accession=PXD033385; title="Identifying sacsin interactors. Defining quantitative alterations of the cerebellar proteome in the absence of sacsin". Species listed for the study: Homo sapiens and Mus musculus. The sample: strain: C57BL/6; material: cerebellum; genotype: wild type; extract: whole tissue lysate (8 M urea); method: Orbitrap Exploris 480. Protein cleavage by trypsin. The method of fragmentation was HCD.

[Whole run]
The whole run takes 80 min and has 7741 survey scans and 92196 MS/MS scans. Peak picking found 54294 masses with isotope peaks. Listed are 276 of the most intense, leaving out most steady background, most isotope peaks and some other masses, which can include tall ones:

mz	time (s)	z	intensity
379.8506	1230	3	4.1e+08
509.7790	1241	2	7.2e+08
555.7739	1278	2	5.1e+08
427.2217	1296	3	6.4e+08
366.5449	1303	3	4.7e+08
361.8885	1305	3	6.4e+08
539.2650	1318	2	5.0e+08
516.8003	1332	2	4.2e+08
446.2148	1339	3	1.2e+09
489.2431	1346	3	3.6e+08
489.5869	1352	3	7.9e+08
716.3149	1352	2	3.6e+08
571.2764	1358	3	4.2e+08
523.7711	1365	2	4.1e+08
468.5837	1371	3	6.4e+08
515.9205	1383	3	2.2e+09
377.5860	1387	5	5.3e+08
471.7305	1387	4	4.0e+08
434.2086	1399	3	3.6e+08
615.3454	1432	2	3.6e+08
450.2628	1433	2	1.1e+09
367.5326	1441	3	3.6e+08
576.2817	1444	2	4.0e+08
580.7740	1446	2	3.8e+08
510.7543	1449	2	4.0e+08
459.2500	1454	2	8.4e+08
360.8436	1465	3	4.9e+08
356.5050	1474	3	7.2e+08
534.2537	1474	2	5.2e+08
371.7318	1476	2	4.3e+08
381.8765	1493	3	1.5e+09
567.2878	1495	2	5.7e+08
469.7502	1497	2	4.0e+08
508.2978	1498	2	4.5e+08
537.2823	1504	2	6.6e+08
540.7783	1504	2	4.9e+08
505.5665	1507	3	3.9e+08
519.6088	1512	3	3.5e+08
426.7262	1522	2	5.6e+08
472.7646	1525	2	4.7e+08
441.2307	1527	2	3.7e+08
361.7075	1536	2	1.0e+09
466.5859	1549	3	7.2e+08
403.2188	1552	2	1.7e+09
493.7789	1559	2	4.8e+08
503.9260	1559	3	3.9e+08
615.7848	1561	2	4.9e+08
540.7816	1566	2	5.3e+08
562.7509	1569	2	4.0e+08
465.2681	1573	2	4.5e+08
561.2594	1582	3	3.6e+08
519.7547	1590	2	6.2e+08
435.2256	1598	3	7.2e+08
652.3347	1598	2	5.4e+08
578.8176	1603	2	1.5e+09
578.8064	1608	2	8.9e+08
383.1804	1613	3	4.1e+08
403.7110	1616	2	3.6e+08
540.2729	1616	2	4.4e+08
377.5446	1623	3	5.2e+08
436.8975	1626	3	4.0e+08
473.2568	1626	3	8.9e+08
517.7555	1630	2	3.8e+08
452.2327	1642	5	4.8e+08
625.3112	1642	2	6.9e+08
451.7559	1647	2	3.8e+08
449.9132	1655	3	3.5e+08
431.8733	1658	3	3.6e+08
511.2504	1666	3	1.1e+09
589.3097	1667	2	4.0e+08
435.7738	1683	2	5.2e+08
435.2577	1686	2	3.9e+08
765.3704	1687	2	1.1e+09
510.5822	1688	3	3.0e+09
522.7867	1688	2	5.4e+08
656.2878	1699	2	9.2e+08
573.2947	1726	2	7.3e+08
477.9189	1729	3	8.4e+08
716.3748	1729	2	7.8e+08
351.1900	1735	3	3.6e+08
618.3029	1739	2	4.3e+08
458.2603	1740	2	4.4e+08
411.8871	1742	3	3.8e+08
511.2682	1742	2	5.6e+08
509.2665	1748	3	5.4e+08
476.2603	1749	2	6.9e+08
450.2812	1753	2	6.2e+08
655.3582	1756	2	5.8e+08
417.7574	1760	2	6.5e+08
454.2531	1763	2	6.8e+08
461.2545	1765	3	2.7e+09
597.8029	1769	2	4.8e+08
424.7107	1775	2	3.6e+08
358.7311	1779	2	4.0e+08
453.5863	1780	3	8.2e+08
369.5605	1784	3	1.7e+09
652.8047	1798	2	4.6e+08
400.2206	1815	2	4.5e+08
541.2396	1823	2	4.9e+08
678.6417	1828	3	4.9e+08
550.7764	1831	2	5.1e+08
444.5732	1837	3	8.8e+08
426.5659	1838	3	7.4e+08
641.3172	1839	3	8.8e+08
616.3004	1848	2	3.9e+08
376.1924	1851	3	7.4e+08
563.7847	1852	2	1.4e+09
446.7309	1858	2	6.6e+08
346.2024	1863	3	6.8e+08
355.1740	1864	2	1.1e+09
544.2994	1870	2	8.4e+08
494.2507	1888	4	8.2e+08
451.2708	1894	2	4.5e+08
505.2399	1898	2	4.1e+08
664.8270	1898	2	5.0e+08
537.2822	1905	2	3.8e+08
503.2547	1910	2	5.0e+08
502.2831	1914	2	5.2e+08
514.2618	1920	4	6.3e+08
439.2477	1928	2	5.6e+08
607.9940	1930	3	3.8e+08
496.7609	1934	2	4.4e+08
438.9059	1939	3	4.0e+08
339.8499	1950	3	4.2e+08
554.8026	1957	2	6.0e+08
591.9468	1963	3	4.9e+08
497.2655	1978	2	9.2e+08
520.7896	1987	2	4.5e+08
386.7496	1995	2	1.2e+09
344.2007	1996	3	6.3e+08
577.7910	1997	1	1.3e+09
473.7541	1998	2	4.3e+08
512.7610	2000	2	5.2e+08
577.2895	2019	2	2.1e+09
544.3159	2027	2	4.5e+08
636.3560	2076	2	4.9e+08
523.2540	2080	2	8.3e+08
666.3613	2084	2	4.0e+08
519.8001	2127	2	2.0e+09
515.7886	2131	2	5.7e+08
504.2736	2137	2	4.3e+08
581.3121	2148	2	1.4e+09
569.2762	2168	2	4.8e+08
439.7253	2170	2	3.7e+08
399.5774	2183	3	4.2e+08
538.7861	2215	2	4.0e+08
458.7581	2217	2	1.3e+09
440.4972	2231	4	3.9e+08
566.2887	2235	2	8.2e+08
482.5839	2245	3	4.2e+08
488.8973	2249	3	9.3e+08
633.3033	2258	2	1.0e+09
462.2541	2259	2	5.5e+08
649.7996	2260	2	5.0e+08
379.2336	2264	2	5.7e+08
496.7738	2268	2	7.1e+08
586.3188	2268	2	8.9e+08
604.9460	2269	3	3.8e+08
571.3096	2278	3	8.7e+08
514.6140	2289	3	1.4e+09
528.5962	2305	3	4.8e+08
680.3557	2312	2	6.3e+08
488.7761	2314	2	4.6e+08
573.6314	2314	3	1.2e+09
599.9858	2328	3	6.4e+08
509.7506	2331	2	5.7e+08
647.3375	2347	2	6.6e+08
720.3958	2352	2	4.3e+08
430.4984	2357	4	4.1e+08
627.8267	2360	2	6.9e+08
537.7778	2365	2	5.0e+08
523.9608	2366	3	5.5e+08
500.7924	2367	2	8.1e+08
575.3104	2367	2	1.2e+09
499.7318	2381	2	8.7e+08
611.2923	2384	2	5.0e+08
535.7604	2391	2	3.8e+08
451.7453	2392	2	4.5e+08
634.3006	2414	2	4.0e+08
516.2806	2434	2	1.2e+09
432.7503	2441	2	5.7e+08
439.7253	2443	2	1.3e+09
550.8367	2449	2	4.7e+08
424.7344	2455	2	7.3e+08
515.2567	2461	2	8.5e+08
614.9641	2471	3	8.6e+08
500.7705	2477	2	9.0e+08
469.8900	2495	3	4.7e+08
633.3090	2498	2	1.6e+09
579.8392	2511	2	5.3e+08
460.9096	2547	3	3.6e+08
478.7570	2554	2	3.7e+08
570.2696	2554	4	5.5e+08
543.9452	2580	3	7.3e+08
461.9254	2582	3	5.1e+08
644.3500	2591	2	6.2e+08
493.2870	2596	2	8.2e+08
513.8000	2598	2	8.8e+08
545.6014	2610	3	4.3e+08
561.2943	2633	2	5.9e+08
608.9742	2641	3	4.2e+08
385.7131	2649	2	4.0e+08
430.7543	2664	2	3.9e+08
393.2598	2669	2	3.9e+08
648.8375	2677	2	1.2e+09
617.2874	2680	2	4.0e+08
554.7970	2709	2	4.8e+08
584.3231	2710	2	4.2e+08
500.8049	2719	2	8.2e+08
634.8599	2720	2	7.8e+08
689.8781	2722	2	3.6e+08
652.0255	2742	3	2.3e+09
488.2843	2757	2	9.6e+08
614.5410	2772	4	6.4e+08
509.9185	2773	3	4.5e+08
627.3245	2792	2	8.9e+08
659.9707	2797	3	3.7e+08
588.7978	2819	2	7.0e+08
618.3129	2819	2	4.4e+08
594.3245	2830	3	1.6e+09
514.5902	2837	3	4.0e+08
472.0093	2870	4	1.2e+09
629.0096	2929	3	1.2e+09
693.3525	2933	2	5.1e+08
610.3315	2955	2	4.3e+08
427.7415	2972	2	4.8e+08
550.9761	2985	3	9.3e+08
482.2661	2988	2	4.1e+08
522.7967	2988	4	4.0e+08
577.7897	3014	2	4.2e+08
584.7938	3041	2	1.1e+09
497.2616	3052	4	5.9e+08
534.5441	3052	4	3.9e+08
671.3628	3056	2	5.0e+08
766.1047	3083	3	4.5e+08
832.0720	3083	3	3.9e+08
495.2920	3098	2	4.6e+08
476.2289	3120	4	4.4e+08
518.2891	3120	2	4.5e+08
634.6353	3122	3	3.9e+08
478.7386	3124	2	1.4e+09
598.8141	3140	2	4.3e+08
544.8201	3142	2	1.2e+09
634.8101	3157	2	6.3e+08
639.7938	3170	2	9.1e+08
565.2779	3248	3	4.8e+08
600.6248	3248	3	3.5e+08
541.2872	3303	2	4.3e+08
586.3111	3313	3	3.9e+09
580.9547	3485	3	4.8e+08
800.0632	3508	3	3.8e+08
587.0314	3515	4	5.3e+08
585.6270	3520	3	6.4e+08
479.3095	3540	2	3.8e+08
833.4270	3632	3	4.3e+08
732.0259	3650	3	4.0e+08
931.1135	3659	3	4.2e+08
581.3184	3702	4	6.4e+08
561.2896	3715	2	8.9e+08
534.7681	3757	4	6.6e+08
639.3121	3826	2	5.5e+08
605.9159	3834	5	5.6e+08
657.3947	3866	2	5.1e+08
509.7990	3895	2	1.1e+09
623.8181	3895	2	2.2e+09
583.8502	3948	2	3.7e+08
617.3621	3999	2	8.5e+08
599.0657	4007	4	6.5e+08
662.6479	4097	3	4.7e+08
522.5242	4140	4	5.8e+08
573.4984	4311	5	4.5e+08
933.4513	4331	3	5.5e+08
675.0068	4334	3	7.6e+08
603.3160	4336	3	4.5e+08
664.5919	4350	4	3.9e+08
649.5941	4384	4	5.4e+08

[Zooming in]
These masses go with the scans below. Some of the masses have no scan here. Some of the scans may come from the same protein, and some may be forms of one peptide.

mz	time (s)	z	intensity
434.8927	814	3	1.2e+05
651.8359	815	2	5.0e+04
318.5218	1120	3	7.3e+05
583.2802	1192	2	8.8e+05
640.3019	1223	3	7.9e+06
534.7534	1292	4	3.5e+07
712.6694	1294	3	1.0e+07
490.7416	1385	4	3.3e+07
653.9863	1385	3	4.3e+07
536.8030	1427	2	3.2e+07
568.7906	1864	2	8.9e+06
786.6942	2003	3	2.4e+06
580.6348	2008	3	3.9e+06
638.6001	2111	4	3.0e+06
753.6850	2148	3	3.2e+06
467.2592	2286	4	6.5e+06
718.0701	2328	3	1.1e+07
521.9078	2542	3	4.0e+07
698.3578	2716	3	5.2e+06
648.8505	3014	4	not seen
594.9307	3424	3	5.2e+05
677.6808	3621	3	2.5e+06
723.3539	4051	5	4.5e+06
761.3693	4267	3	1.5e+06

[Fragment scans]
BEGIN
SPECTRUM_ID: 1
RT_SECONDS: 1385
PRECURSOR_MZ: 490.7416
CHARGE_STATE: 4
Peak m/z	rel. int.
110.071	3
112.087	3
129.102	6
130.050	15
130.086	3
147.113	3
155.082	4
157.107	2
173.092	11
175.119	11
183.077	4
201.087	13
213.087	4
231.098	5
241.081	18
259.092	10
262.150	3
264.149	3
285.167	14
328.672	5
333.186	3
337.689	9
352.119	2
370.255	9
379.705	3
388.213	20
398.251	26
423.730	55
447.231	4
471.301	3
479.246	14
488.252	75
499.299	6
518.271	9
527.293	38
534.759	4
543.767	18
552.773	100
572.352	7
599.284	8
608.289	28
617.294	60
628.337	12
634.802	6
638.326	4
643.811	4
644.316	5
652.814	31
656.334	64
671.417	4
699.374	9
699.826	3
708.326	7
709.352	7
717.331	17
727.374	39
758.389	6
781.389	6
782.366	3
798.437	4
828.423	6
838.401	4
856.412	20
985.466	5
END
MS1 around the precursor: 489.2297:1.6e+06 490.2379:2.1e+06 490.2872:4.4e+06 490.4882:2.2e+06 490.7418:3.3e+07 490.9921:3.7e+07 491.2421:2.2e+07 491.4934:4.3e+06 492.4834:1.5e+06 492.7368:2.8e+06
Ion assignments: [(112.09, "immonium R-NH3"), (155.08, "int. AT-H2O"), (157.11, "y1-H2O"), (173.09, "int. AT"), (175.12, "y1"), (183.08, "int. EA-H2O"), (201.09, "int. EA"), (231.10, "int. EE-CO"), (241.08, "int. EE-H2O"), (259.09, "int. EE"), (262.15, "y2"), (264.15, "b4^2"), (285.17, "b2"), (328.67, "b5^2"), (333.19, "y3"), (337.69, "y6^2"), (370.26, "a3"), (388.21, "y7^2"), (398.25, "b3"), (423.73, "y8^2"), (447.23, "y4"), (479.25, "y9-H2O^2"), (488.25, "y9^2"), (499.30, "a4"), (518.27, "y5"), (527.29, "b4"), (543.77, "y10-H2O^2"), (552.77, "y10^2"), (608.29, "y11-H2O^2"), (617.29, "y11^2"), (628.34, "a5"), (638.33, "b5-H2O"), (643.81, "y12-H2O^2"), (644.32, "y12-H2O^2 isotope"), (652.81, "y12^2"), (656.33, "b5"), (699.37, "a6"), (708.33, "y13-H2O^2"), (717.33, "y13^2"), (727.37, "b6"), (758.39, "y7-NH3"), (828.42, "a7"), (838.40, "y15^2"), (856.41, "b7"), (985.47, "b8")]
ID: RQLEEAEEEATRANASR (confidence 99%)
Source protein: Myosin-10 (Myh10, Q61879)

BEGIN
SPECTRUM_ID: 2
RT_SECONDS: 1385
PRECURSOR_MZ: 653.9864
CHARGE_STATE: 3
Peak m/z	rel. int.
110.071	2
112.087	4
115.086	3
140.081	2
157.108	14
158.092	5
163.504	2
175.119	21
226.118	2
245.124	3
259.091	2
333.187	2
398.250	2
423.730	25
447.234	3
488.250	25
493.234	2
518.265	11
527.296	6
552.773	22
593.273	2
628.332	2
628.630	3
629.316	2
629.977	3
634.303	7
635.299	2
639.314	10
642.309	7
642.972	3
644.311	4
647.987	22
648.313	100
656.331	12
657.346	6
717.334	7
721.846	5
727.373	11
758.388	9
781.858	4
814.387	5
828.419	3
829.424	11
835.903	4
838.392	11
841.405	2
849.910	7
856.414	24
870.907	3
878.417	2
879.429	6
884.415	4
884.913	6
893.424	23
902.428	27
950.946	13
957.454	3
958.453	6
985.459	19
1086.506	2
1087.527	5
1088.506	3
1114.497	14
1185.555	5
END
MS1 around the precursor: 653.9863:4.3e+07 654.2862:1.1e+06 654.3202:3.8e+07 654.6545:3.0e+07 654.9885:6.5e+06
The same neutral mass as scan 1, in a different charge state and at about the same time. The peaks in common include that scan's y3, y4, y5, y8^2, y9^2, y10^2, y13^2 and y15^2.
Ion assignments: [(112.09, "immonium R-NH3"), (157.11, "y1-H2O"), (158.09, "y1-NH3"), (175.12, "y1"), (245.12, "y2-NH3"), (259.09, "int. EE"), (333.19, "y3"), (398.25, "b3"), (423.73, "y8^2"), (447.23, "y4"), (488.25, "y9^2"), (493.23, "b8^2"), (518.27, "y5"), (527.30, "b4"), (552.77, "y10^2"), (593.27, "b10^2"), (639.31, "b5-NH3"), (647.99, "parent-H2O^3"), (648.31, "parent-NH3^3"), (656.33, "b5"), (657.35, "y6-NH3"), (717.33, "y13^2"), (721.85, "b12^2"), (727.37, "b6"), (758.39, "y7-NH3"), (781.86, "y14^2"), (814.39, "b14^2"), (828.42, "a7"), (829.42, "y8-NH3"), (838.39, "y15^2"), (841.41, "b15-NH3^2"), (849.91, "b15^2"), (856.41, "b7"), (884.42, "b16-H2O^2"), (884.91, "b16-NH3^2"), (893.42, "b16^2"), (902.43, "y16^2"), (985.46, "b8"), (1086.51, "a9"), (1087.53, "y10-NH3"), (1114.50, "b9"), (1185.56, "b10")]
ID: RQLEEAEEEATRANASR (confidence 99%)
Source protein: Myosin-10 (Myh10, Q61879)

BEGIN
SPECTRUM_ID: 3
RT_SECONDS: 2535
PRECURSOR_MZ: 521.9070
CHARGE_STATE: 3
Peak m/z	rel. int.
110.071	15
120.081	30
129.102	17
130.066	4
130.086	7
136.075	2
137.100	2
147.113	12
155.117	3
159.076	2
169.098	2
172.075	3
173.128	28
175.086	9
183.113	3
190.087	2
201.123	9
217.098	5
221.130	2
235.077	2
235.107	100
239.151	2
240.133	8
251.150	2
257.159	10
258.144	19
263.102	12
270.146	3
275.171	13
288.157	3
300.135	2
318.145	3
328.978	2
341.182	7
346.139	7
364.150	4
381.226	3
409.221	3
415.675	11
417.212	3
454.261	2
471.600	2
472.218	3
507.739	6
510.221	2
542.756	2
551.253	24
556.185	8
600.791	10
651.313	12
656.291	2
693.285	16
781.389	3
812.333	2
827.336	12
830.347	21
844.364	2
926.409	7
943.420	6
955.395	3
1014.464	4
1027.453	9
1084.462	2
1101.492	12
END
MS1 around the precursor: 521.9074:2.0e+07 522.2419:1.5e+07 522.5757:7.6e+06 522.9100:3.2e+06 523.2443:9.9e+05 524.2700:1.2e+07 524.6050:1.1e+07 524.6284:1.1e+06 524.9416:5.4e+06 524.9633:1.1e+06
Ion assignments: [(110.07, "immonium H"), (120.08, "immonium F"), (129.10, "y1-H2O"), (130.09, "y1-NH3"), (147.11, "y1"), (159.08, "int. SA"), (173.13, "int. TV-CO"), (183.11, "int. TV-H2O"), (201.12, "int. TV"), (235.11, "a2"), (251.15, "int. LH"), (257.16, "y2-H2O"), (258.14, "y2-NH3"), (263.10, "b2"), (270.15, "int. TVS-H2O"), (275.17, "y2"), (288.16, "int. TVS"), (346.14, "b3-H2O"), (364.15, "b3"), (409.22, "int. SALH"), (415.68, "y7^2"), (472.22, "y8^2"), (507.74, "y9^2"), (551.25, "y10^2"), (600.79, "y11^2"), (651.31, "y12^2"), (693.29, "y6"), (812.33, "y7-H2O"), (830.35, "y7"), (926.41, "y8-NH3"), (943.42, "y8"), (1014.46, "y9"), (1084.46, "y10-NH3"), (1101.49, "y10")]
ID: DFTVSALHGDMDQK (confidence 99%)
Source protein: Eukaryotic initiation factor 4A-II (Eif4a2, P10630)

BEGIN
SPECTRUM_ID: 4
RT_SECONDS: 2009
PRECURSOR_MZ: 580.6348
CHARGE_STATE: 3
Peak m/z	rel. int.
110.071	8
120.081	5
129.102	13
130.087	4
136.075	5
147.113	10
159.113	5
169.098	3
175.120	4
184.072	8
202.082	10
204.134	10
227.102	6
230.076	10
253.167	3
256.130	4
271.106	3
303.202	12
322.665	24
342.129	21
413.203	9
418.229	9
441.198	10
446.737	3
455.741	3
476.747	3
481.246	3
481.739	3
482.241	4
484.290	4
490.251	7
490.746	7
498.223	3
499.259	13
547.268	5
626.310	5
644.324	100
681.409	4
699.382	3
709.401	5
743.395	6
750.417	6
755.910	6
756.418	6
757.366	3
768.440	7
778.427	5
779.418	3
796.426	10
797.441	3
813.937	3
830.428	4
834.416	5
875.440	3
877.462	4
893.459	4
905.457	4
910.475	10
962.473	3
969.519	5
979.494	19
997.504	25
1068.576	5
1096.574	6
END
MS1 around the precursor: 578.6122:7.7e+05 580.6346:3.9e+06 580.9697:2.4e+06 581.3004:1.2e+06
Ion assignments: [(129.10, "y1-H2O"), (130.09, "y1-NH3"), (147.11, "y1"), (202.08, "a2"), (204.13, "y2"), (227.10, "int. PE"), (230.08, "b2"), (303.20, "y3"), (322.67, "y6^2"), (342.13, "int. PED"), (413.20, "int. SVPE"), (418.23, "y4"), (441.20, "int. VPED"), (446.74, "b8-H2O^2"), (455.74, "b8^2"), (481.25, "b4-H2O"), (482.24, "b4-NH3"), (490.25, "b9-H2O^2"), (490.75, "b9-NH3^2"), (498.22, "int. PEDVG"), (499.26, "b4"), (547.27, "y5"), (626.31, "y6-H2O"), (644.32, "y6"), (699.38, "y13^2"), (709.40, "b6"), (743.40, "y7"), (755.91, "y14^2"), (756.42, "y14^2 isotope"), (768.44, "a7"), (778.43, "b7-H2O"), (796.43, "b7"), (830.43, "y8"), (893.46, "b8-NH3"), (910.48, "b8"), (979.49, "b9-H2O"), (997.50, "b9"), (1068.58, "a10"), (1096.57, "b10")]
ID: NDIRPLSNSVPEDVGK (confidence 99%)
Source protein: Small glutamine-rich tetratricopeptide repeat-containing protein beta (Sgtb, Q8VD33)

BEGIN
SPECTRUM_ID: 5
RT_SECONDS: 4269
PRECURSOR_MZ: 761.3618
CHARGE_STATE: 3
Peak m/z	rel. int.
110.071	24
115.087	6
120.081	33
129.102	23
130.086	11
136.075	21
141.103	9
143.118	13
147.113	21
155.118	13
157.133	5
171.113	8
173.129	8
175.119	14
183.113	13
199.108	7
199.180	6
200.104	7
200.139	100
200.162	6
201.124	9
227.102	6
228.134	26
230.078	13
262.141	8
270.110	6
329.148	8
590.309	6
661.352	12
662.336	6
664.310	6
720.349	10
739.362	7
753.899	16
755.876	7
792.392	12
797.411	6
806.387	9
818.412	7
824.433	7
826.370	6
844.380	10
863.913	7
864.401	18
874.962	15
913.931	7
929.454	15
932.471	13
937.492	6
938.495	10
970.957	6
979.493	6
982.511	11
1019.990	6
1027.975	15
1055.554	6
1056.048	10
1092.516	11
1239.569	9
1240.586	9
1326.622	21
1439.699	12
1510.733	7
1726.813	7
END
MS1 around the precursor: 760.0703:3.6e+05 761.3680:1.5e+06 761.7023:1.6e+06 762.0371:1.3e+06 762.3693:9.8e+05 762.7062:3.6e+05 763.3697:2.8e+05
Ion assignments: [(110.07, "immonium H"), (120.08, "immonium F"), (129.10, "y1-H2O"), (130.09, "y1-NH3"), (136.08, "immonium Y"), (147.11, "y1"), (173.13, "int. LS-CO"), (183.11, "int. LS-H2O"), (200.10, "int. AGA"), (200.14, "a2"), (201.12, "int. LS"), (228.13, "b2"), (230.08, "int. ND"), (262.14, "y2"), (329.15, "int. NDV"), (590.31, "y6"), (661.35, "y7"), (720.35, "y13^2"), (755.88, "y14^2"), (792.39, "y8"), (806.39, "y15^2"), (826.37, "b8-NH3"), (863.91, "y16^2"), (929.45, "y9"), (970.96, "y18^2"), (1027.98, "y19^2"), (1092.52, "y10"), (1239.57, "y11"), (1326.62, "y12"), (1439.70, "y13"), (1510.73, "y14"), (1726.81, "y16")]
ID: NINDVDTALSFYHMAGASLDK (confidence 99%)
Source protein: Calcium uptake protein 1, mitochondrial (Micu1, Q8VCX5)

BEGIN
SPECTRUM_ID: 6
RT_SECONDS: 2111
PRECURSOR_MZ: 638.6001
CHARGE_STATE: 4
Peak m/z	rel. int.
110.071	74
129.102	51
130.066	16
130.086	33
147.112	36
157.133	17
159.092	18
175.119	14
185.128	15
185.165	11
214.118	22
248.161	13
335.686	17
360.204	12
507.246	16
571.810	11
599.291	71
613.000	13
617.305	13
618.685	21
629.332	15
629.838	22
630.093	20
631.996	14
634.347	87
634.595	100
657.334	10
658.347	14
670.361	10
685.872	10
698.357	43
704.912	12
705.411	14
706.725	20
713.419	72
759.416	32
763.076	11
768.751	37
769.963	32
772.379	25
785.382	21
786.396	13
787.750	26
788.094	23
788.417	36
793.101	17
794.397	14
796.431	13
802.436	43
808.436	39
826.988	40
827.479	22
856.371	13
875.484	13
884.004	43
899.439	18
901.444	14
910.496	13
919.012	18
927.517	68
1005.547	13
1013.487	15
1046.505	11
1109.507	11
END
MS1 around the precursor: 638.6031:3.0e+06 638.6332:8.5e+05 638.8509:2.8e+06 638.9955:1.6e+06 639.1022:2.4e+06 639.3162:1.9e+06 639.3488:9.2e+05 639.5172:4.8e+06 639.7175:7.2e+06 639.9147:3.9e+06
Ion assignments: [(129.10, "y1-H2O"), (130.09, "y1-NH3"), (147.11, "y1"), (159.09, "immonium W"), (248.16, "y2"), (507.25, "b10^2"), (599.29, "b6"), (618.69, "y16^3"), (634.35, "parent-NH3^4"), (634.60, "parent-NH3^4 isotope"), (670.36, "a7"), (698.36, "b7"), (704.91, "y12-NH3^2"), (705.41, "y12-NH3^2 isotope"), (706.73, "b20^3"), (713.42, "y12^2"), (768.75, "b21^3"), (769.96, "y13^2"), (785.38, "b8"), (802.44, "b22^3"), (826.99, "y14^2"), (875.48, "y15-NH3^2"), (884.00, "y15^2"), (899.44, "b9"), (919.01, "y16-NH3^2"), (927.52, "y16^2"), (1013.49, "b10")]
ID: NERGAAVSNNIVVRPSRSPLWTK (confidence 90%)
Source protein: Neuronal cell adhesion molecule (Nrcam, Q810U4)

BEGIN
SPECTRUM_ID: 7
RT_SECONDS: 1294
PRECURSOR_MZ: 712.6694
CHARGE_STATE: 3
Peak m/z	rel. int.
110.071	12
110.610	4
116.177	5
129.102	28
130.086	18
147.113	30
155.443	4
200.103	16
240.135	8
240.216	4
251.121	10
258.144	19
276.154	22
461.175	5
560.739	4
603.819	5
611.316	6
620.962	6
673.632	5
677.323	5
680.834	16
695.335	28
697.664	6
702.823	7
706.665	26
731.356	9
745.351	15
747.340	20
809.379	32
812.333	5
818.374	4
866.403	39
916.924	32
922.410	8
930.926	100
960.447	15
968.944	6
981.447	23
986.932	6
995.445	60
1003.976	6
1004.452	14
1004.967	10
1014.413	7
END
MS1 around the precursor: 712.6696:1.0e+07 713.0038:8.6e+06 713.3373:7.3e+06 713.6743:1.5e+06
Ion assignments: [(129.10, "y1-H2O"), (130.09, "y1-NH3"), (147.11, "y1"), (200.10, "b2"), (251.12, "y4-H2O^2"), (258.14, "y2-H2O"), (276.15, "y2"), (680.83, "b11^2"), (695.34, "y11^2"), (706.67, "parent-H2O^3"), (745.35, "b12^2"), (747.34, "b6"), (809.38, "b13^2"), (866.40, "b14^2"), (922.41, "b15-NH3^2"), (930.93, "b15^2"), (960.45, "y15-NH3^2"), (968.94, "y15^2"), (986.93, "b16-NH3^2"), (995.45, "b16^2")]
ID: AQFERDLQTRDEQNEEK (confidence 99%)
Source protein: Myosin-10 (Myh10, Q61879)

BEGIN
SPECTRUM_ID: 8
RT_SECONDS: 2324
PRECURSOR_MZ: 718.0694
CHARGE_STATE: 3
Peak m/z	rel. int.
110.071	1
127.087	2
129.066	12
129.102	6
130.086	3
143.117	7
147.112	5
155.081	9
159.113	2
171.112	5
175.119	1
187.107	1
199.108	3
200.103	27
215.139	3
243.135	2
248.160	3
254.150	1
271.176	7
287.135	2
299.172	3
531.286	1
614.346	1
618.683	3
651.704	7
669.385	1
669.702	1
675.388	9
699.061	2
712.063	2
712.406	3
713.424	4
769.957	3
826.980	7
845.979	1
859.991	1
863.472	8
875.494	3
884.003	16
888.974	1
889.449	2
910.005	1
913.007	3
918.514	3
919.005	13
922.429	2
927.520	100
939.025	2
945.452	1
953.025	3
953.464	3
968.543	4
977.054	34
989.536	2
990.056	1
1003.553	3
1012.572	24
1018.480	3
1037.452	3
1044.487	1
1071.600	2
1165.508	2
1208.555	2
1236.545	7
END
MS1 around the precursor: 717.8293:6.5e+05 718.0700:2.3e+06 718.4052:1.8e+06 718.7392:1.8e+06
Relative to scan 6, this peptide measures about 399.18 Da lighter. The peaks in common include that scan's y1, y2, y12^2, y13^2, y14^2, y15^2 and y16^2. Shifted by that mass: that scan's b6 to 200.10 (b3 here), b7 to 299.17 (b4 here).
Ion assignments: [(129.07, "b2"), (129.10, "y1-H2O"), (130.09, "y1-NH3"), (143.12, "int. AV-CO"), (147.11, "y1"), (159.11, "int. VS-CO"), (171.11, "int. AV"), (187.11, "int. VS"), (200.10, "b3"), (248.16, "y2"), (271.18, "a4"), (299.17, "b4"), (614.35, "y10^2"), (651.70, "y17^3"), (675.39, "y18^3"), (699.06, "y19^3"), (712.06, "parent-H2O^3"), (713.42, "y12^2"), (769.96, "y13^2"), (826.98, "y14^2"), (859.99, "b17^2"), (875.49, "y15-NH3^2"), (884.00, "y15^2"), (918.51, "y16-H2O^2"), (919.01, "y16-NH3^2"), (927.52, "y16^2"), (953.03, "b18^2"), (968.54, "y17-NH3^2"), (977.05, "y17^2"), (1003.55, "b19^2"), (1012.57, "y18^2"), (1071.60, "y9")]
ID: GAAVSNNIVVRPSRSPLWTK (confidence 99%)
Source protein: Neuronal cell adhesion molecule (Nrcam, Q810U4)

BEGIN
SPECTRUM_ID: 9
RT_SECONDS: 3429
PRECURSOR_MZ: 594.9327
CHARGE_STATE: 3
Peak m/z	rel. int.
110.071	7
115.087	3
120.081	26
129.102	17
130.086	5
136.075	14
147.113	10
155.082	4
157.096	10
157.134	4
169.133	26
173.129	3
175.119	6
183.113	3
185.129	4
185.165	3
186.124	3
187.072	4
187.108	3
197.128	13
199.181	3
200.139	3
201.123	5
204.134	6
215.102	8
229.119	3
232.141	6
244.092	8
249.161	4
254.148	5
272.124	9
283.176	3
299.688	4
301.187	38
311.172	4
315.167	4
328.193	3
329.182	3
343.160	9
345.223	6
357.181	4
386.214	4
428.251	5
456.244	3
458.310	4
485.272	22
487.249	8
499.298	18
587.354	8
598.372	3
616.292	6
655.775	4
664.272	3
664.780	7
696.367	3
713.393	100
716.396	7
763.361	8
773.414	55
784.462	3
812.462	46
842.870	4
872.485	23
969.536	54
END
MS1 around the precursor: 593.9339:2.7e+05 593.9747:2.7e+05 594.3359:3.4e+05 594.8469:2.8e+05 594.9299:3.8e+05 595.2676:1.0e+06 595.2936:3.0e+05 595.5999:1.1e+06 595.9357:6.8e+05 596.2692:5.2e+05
Ion assignments: none
ID: no confident match
Several fragments fit a peptide of similar m/z: RTGAIVDVPVGEELLGR/3 at m/z 594.34, with y1 175.12, y2 232.14, y3 345.22, b4 386.21, y4 458.31, b5 499.30, y5 587.35, b6 598.37, b7 713.39, y6 716.40, y7 773.41, b8 812.46, y8 872.49, y9 969.54

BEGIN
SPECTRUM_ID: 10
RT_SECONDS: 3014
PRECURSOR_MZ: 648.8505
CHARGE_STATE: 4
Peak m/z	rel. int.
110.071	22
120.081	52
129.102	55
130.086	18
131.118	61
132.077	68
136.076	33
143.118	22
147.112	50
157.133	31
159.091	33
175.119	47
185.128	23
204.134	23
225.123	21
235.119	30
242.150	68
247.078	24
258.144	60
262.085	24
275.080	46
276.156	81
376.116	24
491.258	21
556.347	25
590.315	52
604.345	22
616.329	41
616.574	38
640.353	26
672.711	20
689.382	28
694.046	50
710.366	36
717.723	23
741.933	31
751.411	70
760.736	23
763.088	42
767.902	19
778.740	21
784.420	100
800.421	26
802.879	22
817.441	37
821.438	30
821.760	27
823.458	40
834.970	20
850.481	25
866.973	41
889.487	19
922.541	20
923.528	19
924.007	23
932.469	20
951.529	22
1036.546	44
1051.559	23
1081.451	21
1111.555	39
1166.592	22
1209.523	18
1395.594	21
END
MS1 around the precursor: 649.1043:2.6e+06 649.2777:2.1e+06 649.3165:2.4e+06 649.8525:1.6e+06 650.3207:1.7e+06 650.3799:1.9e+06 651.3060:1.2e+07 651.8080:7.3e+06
Ion assignments: [(110.07, "immonium H"), (120.08, "immonium F"), (175.12, "y1"), (225.12, "b2-NH3"), (242.15, "b2"), (258.14, "int. VGT"), (694.05, "y18^3"), (717.72, "y19^3"), (760.74, "y20^3"), (767.90, "y13^2"), (784.42, "y21^3"), (817.44, "y14^2"), (834.97, "y15-CH4SO^2"), (866.97, "y15^2")]
ID: LQAEAPHIVVGTPGRVFDM[Oxidation]LNRR (confidence 90%)
Source protein: Eukaryotic initiation factor 4A-II (Eif4a2, P10630)

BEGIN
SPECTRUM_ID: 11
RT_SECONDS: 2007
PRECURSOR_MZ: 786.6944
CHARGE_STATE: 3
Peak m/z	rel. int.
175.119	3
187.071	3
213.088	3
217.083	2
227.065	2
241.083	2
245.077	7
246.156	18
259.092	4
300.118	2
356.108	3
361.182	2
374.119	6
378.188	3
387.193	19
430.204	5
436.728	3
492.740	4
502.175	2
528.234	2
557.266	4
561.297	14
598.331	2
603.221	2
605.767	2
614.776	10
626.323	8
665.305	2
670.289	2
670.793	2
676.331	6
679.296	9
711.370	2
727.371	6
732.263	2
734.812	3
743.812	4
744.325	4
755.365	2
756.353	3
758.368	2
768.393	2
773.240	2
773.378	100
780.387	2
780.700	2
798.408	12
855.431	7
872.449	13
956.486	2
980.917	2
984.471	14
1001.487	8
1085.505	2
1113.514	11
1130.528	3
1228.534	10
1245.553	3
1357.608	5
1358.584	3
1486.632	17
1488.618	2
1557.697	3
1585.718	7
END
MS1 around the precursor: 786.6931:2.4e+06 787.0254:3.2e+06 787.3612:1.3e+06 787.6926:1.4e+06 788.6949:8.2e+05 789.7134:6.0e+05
Ion assignments: [(175.12, "y1"), (187.07, "int. GE"), (213.09, "int. PD"), (217.08, "int. ED-CO"), (227.07, "int. ED-H2O"), (241.08, "int. EE-H2O"), (245.08, "int. ED"), (246.16, "y2"), (259.09, "int. EE"), (300.12, "int. PDS"), (356.11, "int. EED-H2O"), (361.18, "y3"), (374.12, "int. EED"), (378.19, "y7-H2O^2"), (387.19, "y7^2"), (430.20, "b4"), (436.73, "y8^2"), (492.74, "b10^2"), (557.27, "b11^2"), (561.30, "y5"), (598.33, "a6"), (605.77, "b12-H2O^2"), (614.78, "b12^2"), (626.32, "b6"), (670.29, "b13-H2O^2"), (670.79, "b13-H2O^2 isotope"), (676.33, "y6"), (679.30, "b13^2"), (727.37, "b7"), (734.81, "b14-H2O^2"), (743.81, "b14^2"), (755.37, "y7-H2O"), (756.35, "y7-NH3"), (773.38, "y7"), (780.70, "parent-H2O^3"), (798.41, "b8"), (855.43, "b9"), (872.45, "y8"), (984.47, "b10"), (1001.49, "y9"), (1113.51, "b11"), (1130.53, "y10"), (1228.53, "b12"), (1245.55, "y11"), (1486.63, "b14")]
ID: SGERPVTAGEEDEEVPDSIDAR (confidence 99%)
Source protein: Cytosolic iron-sulfur assembly component 2B (Ciao2b, Q9D187)

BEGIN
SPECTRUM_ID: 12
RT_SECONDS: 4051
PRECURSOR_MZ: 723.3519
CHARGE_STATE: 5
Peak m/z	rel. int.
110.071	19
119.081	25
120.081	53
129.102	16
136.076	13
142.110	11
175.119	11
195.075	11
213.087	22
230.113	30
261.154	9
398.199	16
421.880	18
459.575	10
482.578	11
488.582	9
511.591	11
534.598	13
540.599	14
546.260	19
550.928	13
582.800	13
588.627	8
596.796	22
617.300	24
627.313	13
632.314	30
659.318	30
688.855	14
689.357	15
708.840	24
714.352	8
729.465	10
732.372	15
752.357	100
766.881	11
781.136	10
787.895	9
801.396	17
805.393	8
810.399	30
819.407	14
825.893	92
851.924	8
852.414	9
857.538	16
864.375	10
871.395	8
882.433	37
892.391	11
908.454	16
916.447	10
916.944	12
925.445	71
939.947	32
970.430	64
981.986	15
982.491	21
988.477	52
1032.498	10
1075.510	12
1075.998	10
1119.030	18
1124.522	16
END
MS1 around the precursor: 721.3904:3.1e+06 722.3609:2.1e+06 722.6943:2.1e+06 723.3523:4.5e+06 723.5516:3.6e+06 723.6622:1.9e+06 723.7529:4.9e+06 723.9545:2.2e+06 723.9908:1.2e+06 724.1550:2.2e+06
Ion assignments: [(110.07, "immonium H"), (120.08, "immonium F"), (136.08, "immonium Y"), (175.12, "y1"), (213.09, "int. PD"), (398.20, "b10^3"), (421.88, "b11^3"), (459.58, "b12^3"), (488.58, "b13^3"), (546.26, "y4"), (550.93, "y12^3"), (588.63, "y13^3"), (596.80, "b10^2"), (617.30, "b17^3"), (627.31, "y9^2"), (632.31, "b11^2"), (659.32, "y15^3"), (688.86, "b12^2"), (689.36, "b12^2 isotope"), (708.84, "y10^2"), (732.37, "b13^2"), (752.36, "y11^2"), (766.88, "b14-H2O^2"), (810.40, "b15-H2O^2"), (819.41, "b15^2"), (825.89, "y12^2"), (882.43, "y13^2"), (908.45, "b8"), (916.45, "b17-H2O^2"), (916.94, "b17-NH3^2"), (925.45, "b17^2"), (939.95, "y14^2"), (981.99, "b18^2"), (982.49, "b18^2 isotope"), (988.48, "y15^2"), (1075.51, "y17^2"), (1119.03, "y18^2")]
ID: ERSLLHGDFHALSSSPDLFSYIRHWDQNER (confidence 90%)
Source protein: Amino acid transporter heavy chain SLC3A2 (Slc3a2, P10852)

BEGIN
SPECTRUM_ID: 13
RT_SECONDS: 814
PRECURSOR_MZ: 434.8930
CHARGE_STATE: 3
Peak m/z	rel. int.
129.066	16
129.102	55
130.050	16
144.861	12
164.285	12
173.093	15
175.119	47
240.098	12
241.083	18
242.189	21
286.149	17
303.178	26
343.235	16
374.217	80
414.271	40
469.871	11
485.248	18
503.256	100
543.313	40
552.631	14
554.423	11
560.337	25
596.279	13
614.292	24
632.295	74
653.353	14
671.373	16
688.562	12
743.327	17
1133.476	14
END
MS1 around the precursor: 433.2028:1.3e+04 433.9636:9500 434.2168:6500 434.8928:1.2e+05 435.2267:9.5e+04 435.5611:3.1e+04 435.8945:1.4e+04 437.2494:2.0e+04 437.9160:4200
Ion assignments: [(173.09, "int. TA"), (175.12, "y1"), (242.19, "b2"), (286.15, "y2-NH3"), (303.18, "y2"), (343.24, "b3"), (374.22, "y3"), (414.27, "b4"), (485.25, "y4-H2O"), (503.26, "y4"), (543.31, "b5"), (614.29, "y5-H2O"), (632.30, "y5"), (671.37, "b6"), (743.33, "y6-NH3")]
ID: KITAEQEEAQR (confidence 99%)
Source protein: Sodium/calcium exchanger 2 (Slc8a2, Q8K596)

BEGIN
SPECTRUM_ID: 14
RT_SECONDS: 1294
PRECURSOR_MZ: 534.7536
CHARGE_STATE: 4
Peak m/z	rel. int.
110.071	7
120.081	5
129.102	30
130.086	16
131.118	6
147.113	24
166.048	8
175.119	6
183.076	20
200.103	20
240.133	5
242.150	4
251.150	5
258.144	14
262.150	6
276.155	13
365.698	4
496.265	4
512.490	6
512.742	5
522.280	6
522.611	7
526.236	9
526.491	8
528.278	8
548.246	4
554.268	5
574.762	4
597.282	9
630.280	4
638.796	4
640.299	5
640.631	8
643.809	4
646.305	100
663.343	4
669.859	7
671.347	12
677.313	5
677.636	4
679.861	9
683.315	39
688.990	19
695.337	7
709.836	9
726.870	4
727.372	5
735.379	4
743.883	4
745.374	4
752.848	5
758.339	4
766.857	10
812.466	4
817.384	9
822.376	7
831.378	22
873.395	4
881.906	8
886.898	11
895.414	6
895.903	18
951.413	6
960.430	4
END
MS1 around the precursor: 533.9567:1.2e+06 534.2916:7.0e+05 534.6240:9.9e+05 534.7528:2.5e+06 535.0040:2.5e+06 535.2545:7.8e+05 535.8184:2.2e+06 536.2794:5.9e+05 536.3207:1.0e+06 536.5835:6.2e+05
The same neutral mass as scan 7, at another charge and at about the same time. Shared peaks include scan 7's b2, y1, y2 and y11^2.
Ion assignments: [(120.08, "immonium F"), (129.10, "y1-H2O"), (130.09, "y1-NH3"), (147.11, "y1"), (183.08, "b2-NH3"), (200.10, "b2"), (242.15, "int. LQ"), (258.14, "y2-H2O"), (276.16, "y2"), (548.25, "int. FERD"), (554.27, "y13^3"), (574.76, "y9^2"), (597.28, "y14^3"), (630.28, "y5-NH3"), (638.80, "y10^2"), (646.31, "y15^3"), (688.99, "y16^3"), (695.34, "y11^2"), (752.85, "y12^2"), (758.34, "y6-H2O"), (886.90, "y14-NH3^2"), (895.41, "y14^2")]
ID: AQFERDLQTRDEQNEEK (confidence 99%)
Source protein: Myosin-10 (Myh10, Q61879)

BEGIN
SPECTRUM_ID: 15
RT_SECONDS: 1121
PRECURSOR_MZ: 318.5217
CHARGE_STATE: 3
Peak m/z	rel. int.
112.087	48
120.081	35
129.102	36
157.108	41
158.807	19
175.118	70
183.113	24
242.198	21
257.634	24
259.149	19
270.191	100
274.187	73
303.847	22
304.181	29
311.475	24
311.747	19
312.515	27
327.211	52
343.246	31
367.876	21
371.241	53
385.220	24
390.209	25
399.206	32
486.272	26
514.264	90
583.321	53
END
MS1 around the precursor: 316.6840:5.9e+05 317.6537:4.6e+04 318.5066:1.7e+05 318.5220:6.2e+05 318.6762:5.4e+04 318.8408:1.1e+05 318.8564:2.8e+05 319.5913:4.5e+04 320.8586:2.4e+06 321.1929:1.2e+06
Ion assignments: [(112.09, "immonium R-NH3"), (157.11, "y1-H2O"), (175.12, "y1"), (242.20, "a2"), (270.19, "b2"), (274.19, "y2"), (312.52, "parent-H2O^3"), (343.25, "a3"), (371.24, "b3"), (385.22, "y3-H2O"), (486.27, "y4"), (583.32, "y5")]
ID: RLTPT[Dehydrated]EVR (confidence 60%); else RLTPTE[Dehydrated]VR (confidence 30%)
Source protein: Proteasome subunit alpha type-2 (Psma2, P49722)

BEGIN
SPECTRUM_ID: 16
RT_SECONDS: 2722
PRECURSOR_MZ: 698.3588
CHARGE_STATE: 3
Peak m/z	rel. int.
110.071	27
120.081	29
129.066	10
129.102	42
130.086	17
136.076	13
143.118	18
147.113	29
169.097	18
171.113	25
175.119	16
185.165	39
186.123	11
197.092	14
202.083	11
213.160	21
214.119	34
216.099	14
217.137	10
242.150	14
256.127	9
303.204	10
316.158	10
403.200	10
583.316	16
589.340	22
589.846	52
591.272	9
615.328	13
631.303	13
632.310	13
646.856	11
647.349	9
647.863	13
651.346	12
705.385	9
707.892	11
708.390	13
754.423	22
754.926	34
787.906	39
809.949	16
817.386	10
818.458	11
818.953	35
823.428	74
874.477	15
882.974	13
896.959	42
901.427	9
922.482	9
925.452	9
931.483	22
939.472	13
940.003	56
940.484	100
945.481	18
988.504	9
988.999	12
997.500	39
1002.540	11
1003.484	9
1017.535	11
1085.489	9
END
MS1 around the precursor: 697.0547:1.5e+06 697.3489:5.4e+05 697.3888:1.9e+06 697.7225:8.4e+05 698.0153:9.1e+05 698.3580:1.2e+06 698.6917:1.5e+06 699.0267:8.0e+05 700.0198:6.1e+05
Ion assignments: [(120.08, "immonium F"), (129.10, "y1-H2O"), (130.09, "y1-NH3"), (147.11, "y1"), (186.12, "a2"), (197.09, "b2-NH3"), (214.12, "b2"), (303.20, "y3"), (403.20, "int. GPTF"), (651.35, "y12^2"), (705.39, "y7"), (707.89, "y13^2"), (708.39, "y13^2 isotope"), (787.91, "y14^2"), (823.43, "y15^2"), (896.96, "y16^2"), (931.48, "y17-H2O^2"), (940.48, "y17^2"), (988.50, "y18-H2O^2"), (989.00, "y18-NH3^2"), (997.50, "y18^2"), (1017.54, "y10")]
ID: VNSFAC[Carbamidomethyl]LRQPSQGPTFGVK (confidence 99%)
Source protein: Monofunctional C1-tetrahydrofolate synthase, mitochondrial (Mthfd1l, Q3V3R1)

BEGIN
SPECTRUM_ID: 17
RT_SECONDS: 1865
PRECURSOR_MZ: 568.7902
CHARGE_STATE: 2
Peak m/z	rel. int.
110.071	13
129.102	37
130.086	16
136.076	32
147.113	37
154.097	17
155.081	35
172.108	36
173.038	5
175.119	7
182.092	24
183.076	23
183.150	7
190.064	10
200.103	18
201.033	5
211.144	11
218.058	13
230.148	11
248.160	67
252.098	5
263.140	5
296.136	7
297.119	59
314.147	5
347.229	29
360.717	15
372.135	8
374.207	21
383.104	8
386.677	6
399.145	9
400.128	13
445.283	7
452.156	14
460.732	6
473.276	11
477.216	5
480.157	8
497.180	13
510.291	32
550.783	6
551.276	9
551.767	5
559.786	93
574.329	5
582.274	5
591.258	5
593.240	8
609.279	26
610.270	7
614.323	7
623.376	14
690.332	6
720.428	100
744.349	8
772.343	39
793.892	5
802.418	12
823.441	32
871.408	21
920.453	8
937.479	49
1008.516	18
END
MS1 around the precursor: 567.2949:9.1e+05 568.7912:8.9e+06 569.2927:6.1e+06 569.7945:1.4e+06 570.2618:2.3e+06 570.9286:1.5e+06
Ion assignments: [(129.10, "y1-H2O"), (130.09, "y1-NH3"), (136.08, "immonium Y"), (147.11, "y1"), (172.11, "a2"), (182.09, "b2-H2O"), (183.08, "b2-NH3"), (183.15, "int. PL-CO"), (190.06, "int. NC-CO"), (200.10, "b2"), (211.14, "int. PL"), (218.06, "int. NC"), (230.15, "y2-H2O"), (248.16, "y2"), (263.14, "int. YV"), (296.14, "b3-H2O"), (297.12, "b3-NH3"), (314.15, "b3"), (347.23, "y3"), (360.72, "y6^2"), (374.21, "int. PLY"), (399.15, "b4-H2O"), (400.13, "b4-NH3"), (460.73, "y8-NH3^2"), (473.28, "int. PLYV"), (477.22, "int. CPLY"), (497.18, "b5-NH3"), (510.29, "y4"), (559.79, "parent-H2O^2"), (609.28, "b6-H2O"), (610.27, "b6-NH3"), (623.38, "y5"), (720.43, "y6"), (772.34, "b7-H2O"), (823.44, "y7"), (871.41, "b8-H2O"), (920.45, "y8-NH3"), (937.48, "y8"), (1008.52, "y9")]
ID: QANCPLYVTK (confidence 99%)
Source protein: Dihydropyrimidinase-related protein 4 (Dpysl4, O35098)

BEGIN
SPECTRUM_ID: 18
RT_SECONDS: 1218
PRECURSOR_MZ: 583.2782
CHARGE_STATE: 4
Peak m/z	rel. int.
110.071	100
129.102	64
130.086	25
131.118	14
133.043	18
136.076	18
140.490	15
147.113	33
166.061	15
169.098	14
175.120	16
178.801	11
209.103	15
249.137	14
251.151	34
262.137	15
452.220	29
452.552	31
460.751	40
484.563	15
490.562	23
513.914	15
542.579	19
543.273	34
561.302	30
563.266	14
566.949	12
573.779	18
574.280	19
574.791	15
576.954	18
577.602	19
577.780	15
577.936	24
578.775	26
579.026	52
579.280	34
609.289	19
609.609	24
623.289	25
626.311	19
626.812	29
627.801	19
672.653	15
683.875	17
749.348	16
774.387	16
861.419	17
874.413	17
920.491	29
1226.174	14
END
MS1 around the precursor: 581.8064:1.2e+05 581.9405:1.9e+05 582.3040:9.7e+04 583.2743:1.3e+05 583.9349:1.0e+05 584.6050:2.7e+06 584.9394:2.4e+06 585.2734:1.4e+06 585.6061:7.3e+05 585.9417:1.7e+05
Ion assignments: [(110.07, "immonium H"), (129.10, "y1-H2O"), (130.09, "y1-NH3"), (133.04, "immonium C(cam)"), (147.11, "y1"), (262.14, "y2"), (452.22, "b4-H2O"), (490.56, "b12^3"), (543.27, "b9^2"), (574.28, "y5"), (578.78, "parent-H2O^4"), (579.03, "parent-NH3^4"), (579.28, "parent-NH3^4 isotope"), (623.29, "b10^2"), (774.39, "y7"), (861.42, "y8")]
ID: ERSPRPQSFC[Carbamidomethyl]HSSSISPQDK (confidence 90%)
Source protein: Arf-GAP with SH3 domain, ANK repeat and PH domain-containing protein 1 (Asap1, Q9QWY8)

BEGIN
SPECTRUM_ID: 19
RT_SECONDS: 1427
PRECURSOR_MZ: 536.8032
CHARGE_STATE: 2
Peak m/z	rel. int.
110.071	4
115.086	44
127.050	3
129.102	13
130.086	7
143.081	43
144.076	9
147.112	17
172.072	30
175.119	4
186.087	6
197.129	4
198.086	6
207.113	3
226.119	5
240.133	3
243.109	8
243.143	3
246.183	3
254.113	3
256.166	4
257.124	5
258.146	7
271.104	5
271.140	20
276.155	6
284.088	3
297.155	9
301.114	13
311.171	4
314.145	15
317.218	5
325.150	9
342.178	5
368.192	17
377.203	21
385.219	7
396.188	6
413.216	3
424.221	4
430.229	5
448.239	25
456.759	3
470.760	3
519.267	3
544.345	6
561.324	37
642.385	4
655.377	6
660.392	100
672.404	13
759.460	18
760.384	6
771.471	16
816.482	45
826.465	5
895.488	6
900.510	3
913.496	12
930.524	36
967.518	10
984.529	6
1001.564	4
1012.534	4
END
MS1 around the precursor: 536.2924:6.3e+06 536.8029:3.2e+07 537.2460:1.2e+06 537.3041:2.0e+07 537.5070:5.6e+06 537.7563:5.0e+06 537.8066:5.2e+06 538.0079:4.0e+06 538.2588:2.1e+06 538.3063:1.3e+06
Ion assignments: [(115.09, "a2"), (129.10, "y1-H2O"), (130.09, "y1-NH3"), (143.08, "b2"), (144.08, "int. NG-CO"), (147.11, "y1"), (172.07, "int. NG"), (186.09, "int. AN"), (243.11, "int. ANG"), (256.17, "int. GVV"), (257.12, "b3"), (258.15, "y2-H2O"), (271.14, "int. NGV"), (276.16, "y2"), (314.15, "b4"), (342.18, "int. ANGV"), (377.20, "y3"), (385.22, "a5"), (396.19, "b5-NH3"), (413.22, "b5"), (430.23, "y4-H2O"), (448.24, "y4"), (456.76, "y9-H2O^2"), (561.32, "y5"), (642.39, "y6-H2O"), (660.39, "y6"), (759.46, "y7"), (816.48, "y8"), (913.50, "y9-NH3"), (930.52, "y9"), (984.53, "y10-NH3"), (1001.56, "y10")]
ID: AANGVVLATEK (confidence 99%)
Source protein: Proteasome subunit alpha type-2 (Psma2, P49722)

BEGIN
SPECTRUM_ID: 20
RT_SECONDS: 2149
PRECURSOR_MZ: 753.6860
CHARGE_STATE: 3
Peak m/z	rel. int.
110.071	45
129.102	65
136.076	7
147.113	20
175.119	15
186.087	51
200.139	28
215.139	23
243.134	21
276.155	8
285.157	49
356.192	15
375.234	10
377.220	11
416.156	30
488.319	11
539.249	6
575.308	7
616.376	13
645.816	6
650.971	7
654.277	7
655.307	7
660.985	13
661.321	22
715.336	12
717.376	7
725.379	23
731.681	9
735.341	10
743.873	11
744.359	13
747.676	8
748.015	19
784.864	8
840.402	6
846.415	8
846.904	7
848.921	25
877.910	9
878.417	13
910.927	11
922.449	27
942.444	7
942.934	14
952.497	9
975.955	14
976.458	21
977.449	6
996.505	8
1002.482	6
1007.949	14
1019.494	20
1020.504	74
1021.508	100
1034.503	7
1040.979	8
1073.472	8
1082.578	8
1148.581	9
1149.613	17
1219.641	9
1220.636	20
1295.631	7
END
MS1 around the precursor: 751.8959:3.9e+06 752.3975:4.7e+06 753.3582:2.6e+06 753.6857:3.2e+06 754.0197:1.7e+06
Ion assignments: [(110.07, "immonium H"), (136.08, "immonium Y"), (175.12, "y1"), (375.23, "y3"), (377.22, "y6^2"), (416.16, "b3"), (488.32, "y4"), (616.38, "y5"), (660.99, "y16^3"), (661.32, "y16^3 isotope"), (747.68, "parent-H2O^3"), (748.02, "parent-NH3^3"), (784.86, "y13^2"), (840.40, "y14-NH3^2"), (848.92, "y14^2"), (922.45, "y15^2")]
ID: DYHFKVDNDENEHQLSLR (confidence 99%)
Source protein: Nucleophosmin (Npm1, Q61937)

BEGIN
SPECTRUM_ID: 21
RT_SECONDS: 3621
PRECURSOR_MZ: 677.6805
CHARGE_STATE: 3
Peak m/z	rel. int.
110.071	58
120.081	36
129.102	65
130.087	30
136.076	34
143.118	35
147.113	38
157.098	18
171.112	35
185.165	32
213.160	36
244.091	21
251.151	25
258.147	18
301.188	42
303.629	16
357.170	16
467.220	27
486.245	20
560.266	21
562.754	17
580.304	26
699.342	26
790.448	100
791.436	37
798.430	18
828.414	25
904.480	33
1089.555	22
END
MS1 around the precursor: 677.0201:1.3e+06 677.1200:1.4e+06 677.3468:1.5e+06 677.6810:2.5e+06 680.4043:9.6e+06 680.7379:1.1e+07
Ion assignments: [(129.10, "a2"), (136.08, "immonium Y"), (157.10, "b2"), (467.22, "y3"), (580.30, "y4"), (699.34, "b10"), (790.45, "y6"), (904.48, "y7"), (1089.56, "y9")]
ID: VGGGGSGGGLLENANPLIYER selected as M+1 (confidence 90%)
Source protein: Cytosolic iron-sulfur assembly component 2B (Ciao2b, Q9D187)

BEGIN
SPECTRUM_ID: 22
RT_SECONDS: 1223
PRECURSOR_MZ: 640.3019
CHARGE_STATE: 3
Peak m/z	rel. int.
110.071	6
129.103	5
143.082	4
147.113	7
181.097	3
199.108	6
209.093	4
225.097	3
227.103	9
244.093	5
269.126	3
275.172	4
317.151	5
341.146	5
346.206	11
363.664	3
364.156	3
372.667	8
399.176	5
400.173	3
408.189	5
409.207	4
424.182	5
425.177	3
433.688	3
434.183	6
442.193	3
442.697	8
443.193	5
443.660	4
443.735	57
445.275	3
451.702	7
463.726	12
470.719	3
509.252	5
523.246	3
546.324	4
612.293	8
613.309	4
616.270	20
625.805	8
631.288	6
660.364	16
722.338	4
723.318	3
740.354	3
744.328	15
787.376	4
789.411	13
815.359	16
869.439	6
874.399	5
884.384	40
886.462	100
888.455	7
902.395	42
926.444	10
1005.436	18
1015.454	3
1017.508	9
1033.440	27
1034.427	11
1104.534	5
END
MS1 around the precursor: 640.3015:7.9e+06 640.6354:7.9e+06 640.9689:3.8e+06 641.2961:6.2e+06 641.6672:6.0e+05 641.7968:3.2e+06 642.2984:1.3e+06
Ion assignments: [(129.10, "y1-H2O"), (147.11, "y1"), (199.11, "int. PE-CO"), (209.09, "int. PE-H2O"), (227.10, "int. PE"), (244.09, "int. DQ"), (269.13, "b2-NH3"), (275.17, "y2"), (341.15, "int. PEN"), (346.21, "y3"), (363.66, "b6-H2O^2"), (364.16, "b6-NH3^2"), (372.67, "b6^2"), (399.18, "b7-H2O^2"), (408.19, "b7^2"), (442.19, "int. PENT"), (442.70, "b8-H2O^2"), (443.19, "b8-NH3^2"), (443.74, "y8^2"), (445.28, "y4"), (451.70, "b8^2"), (509.25, "y9^2"), (546.32, "y5"), (616.27, "b5"), (660.36, "y6"), (744.33, "b6"), (789.41, "y7"), (815.36, "b7"), (869.44, "y8-NH3"), (874.40, "a8"), (884.38, "b8-H2O"), (886.46, "y8"), (902.40, "b8"), (1005.44, "a9"), (1017.51, "y9"), (1033.44, "b9"), (1104.53, "y10")]
ID: ERNTDQASMPENTVAQK (confidence 99%)
Source protein: Myosin-10 (Myh10, Q61879)

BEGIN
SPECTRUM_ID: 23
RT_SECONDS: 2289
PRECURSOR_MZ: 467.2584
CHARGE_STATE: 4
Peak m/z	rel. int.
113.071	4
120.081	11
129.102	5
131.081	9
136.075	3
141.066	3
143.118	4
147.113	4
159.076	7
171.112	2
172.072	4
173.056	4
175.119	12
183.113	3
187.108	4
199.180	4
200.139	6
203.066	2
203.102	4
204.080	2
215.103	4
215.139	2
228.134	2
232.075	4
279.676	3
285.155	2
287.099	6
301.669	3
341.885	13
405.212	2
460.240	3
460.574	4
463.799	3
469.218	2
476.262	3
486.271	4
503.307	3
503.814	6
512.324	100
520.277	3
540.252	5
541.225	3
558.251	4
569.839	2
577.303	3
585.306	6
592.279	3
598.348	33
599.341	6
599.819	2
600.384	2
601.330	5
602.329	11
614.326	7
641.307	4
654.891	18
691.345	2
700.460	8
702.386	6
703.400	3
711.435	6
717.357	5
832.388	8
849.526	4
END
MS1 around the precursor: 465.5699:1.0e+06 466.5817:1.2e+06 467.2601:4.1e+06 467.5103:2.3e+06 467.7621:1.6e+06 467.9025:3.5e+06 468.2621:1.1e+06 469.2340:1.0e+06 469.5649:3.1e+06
Ion assignments: [(131.08, "a2"), (141.07, "b2-H2O"), (143.12, "int. LG-CO"), (159.08, "b2"), (171.11, "int. LG"), (172.07, "int. GN"), (173.06, "int. DG"), (175.12, "y1"), (200.14, "int. NL-CO"), (203.07, "int. SD"), (228.13, "int. NL"), (285.16, "int. GNL"), (287.10, "int. DGN"), (341.89, "y9^3"), (463.80, "y8^2"), (503.81, "y9-NH3^2"), (512.32, "y9^2"), (541.23, "b6-NH3"), (558.25, "b6"), (569.84, "y10^2"), (598.35, "y11^2"), (600.38, "y5"), (654.89, "y12^2"), (711.44, "y13^2")]
ID: ASDGNLLGDPGRIPLSKR (confidence 99%)
Source protein: Calsenilin (Kcnip3, Q9QXT8)

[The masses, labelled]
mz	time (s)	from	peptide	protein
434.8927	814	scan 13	KITAEQEEAQR	Slc8a2
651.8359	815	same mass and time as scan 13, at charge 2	KITAEQEEAQR	Slc8a2
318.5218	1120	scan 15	RLTPT[Dehydrated]EVR (site uncertain)	Psma2
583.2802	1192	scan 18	ERSPRPQSFC[Carbamidomethyl]HSSSISPQDK	Asap1
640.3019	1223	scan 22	ERNTDQASMPENTVAQK	Myh10
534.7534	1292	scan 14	AQFERDLQTRDEQNEEK	Myh10
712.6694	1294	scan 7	AQFERDLQTRDEQNEEK	Myh10
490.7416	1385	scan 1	RQLEEAEEEATRANASR	Myh10
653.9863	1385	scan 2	RQLEEAEEEATRANASR	Myh10
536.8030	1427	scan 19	AANGVVLATEK	Psma2
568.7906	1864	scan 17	QANCPLYVTK	Dpysl4
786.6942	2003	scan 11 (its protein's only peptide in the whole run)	SGERPVTAGEEDEEVPDSIDAR	Ciao2b (rests on one peptide)
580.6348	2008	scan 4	NDIRPLSNSVPEDVGK	Sgtb
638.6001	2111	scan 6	NERGAAVSNNIVVRPSRSPLWTK	Nrcam
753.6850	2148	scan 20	DYHFKVDNDENEHQLSLR	Npm1
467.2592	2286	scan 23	ASDGNLLGDPGRIPLSKR	Kcnip3
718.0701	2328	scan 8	GAAVSNNIVVRPSRSPLWTK	Nrcam
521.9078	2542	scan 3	DFTVSALHGDMDQK	Eif4a2
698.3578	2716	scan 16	VNSFAC[Carbamidomethyl]LRQPSQGPTFGVK	Mthfd1l
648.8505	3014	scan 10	LQAEAPHIVVGTPGRVFDM[Oxidation]LNRR	Eif4a2
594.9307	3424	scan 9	not assigned	-
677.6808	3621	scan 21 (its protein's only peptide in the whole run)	VGGGGSGGGLLENANPLIYER selected as M+1	Ciao2b (rests on one peptide)
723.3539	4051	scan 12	ERSLLHGDFHALSSSPDLFSYIRHWDQNER	Slc3a2
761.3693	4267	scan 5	NINDVDTALSFYHMAGASLDK	Micu1

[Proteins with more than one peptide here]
- Scans 1, 2, 7, 14 and 22: 3 peptides of Myosin-10 (Myh10, Q61879). These scans cover residues 364-380, 1574-1590 and 1884-1900 of its 1976 residues.
- Scans 3 and 10: 2 peptides of Eukaryotic initiation factor 4A-II (Eif4a2, P10630). These scans cover residues 148-170 and 297-310 of its 407 residues.
- Scans 6 and 8: 2 peptides of Neuronal cell adhesion molecule (Nrcam, Q810U4). These scans cover residues 121-143 of its 1256 residues.
- Scans 11 and 21: 2 peptides of Cytosolic iron-sulfur assembly component 2B (Ciao2b, Q9D187). These scans cover residues 2-44 of its 163 residues.
- Scans 15 and 19: 2 peptides of Proteasome subunit alpha type-2 (Psma2, P49722). These scans cover residues 40-50 and 220-227 of its 234 residues.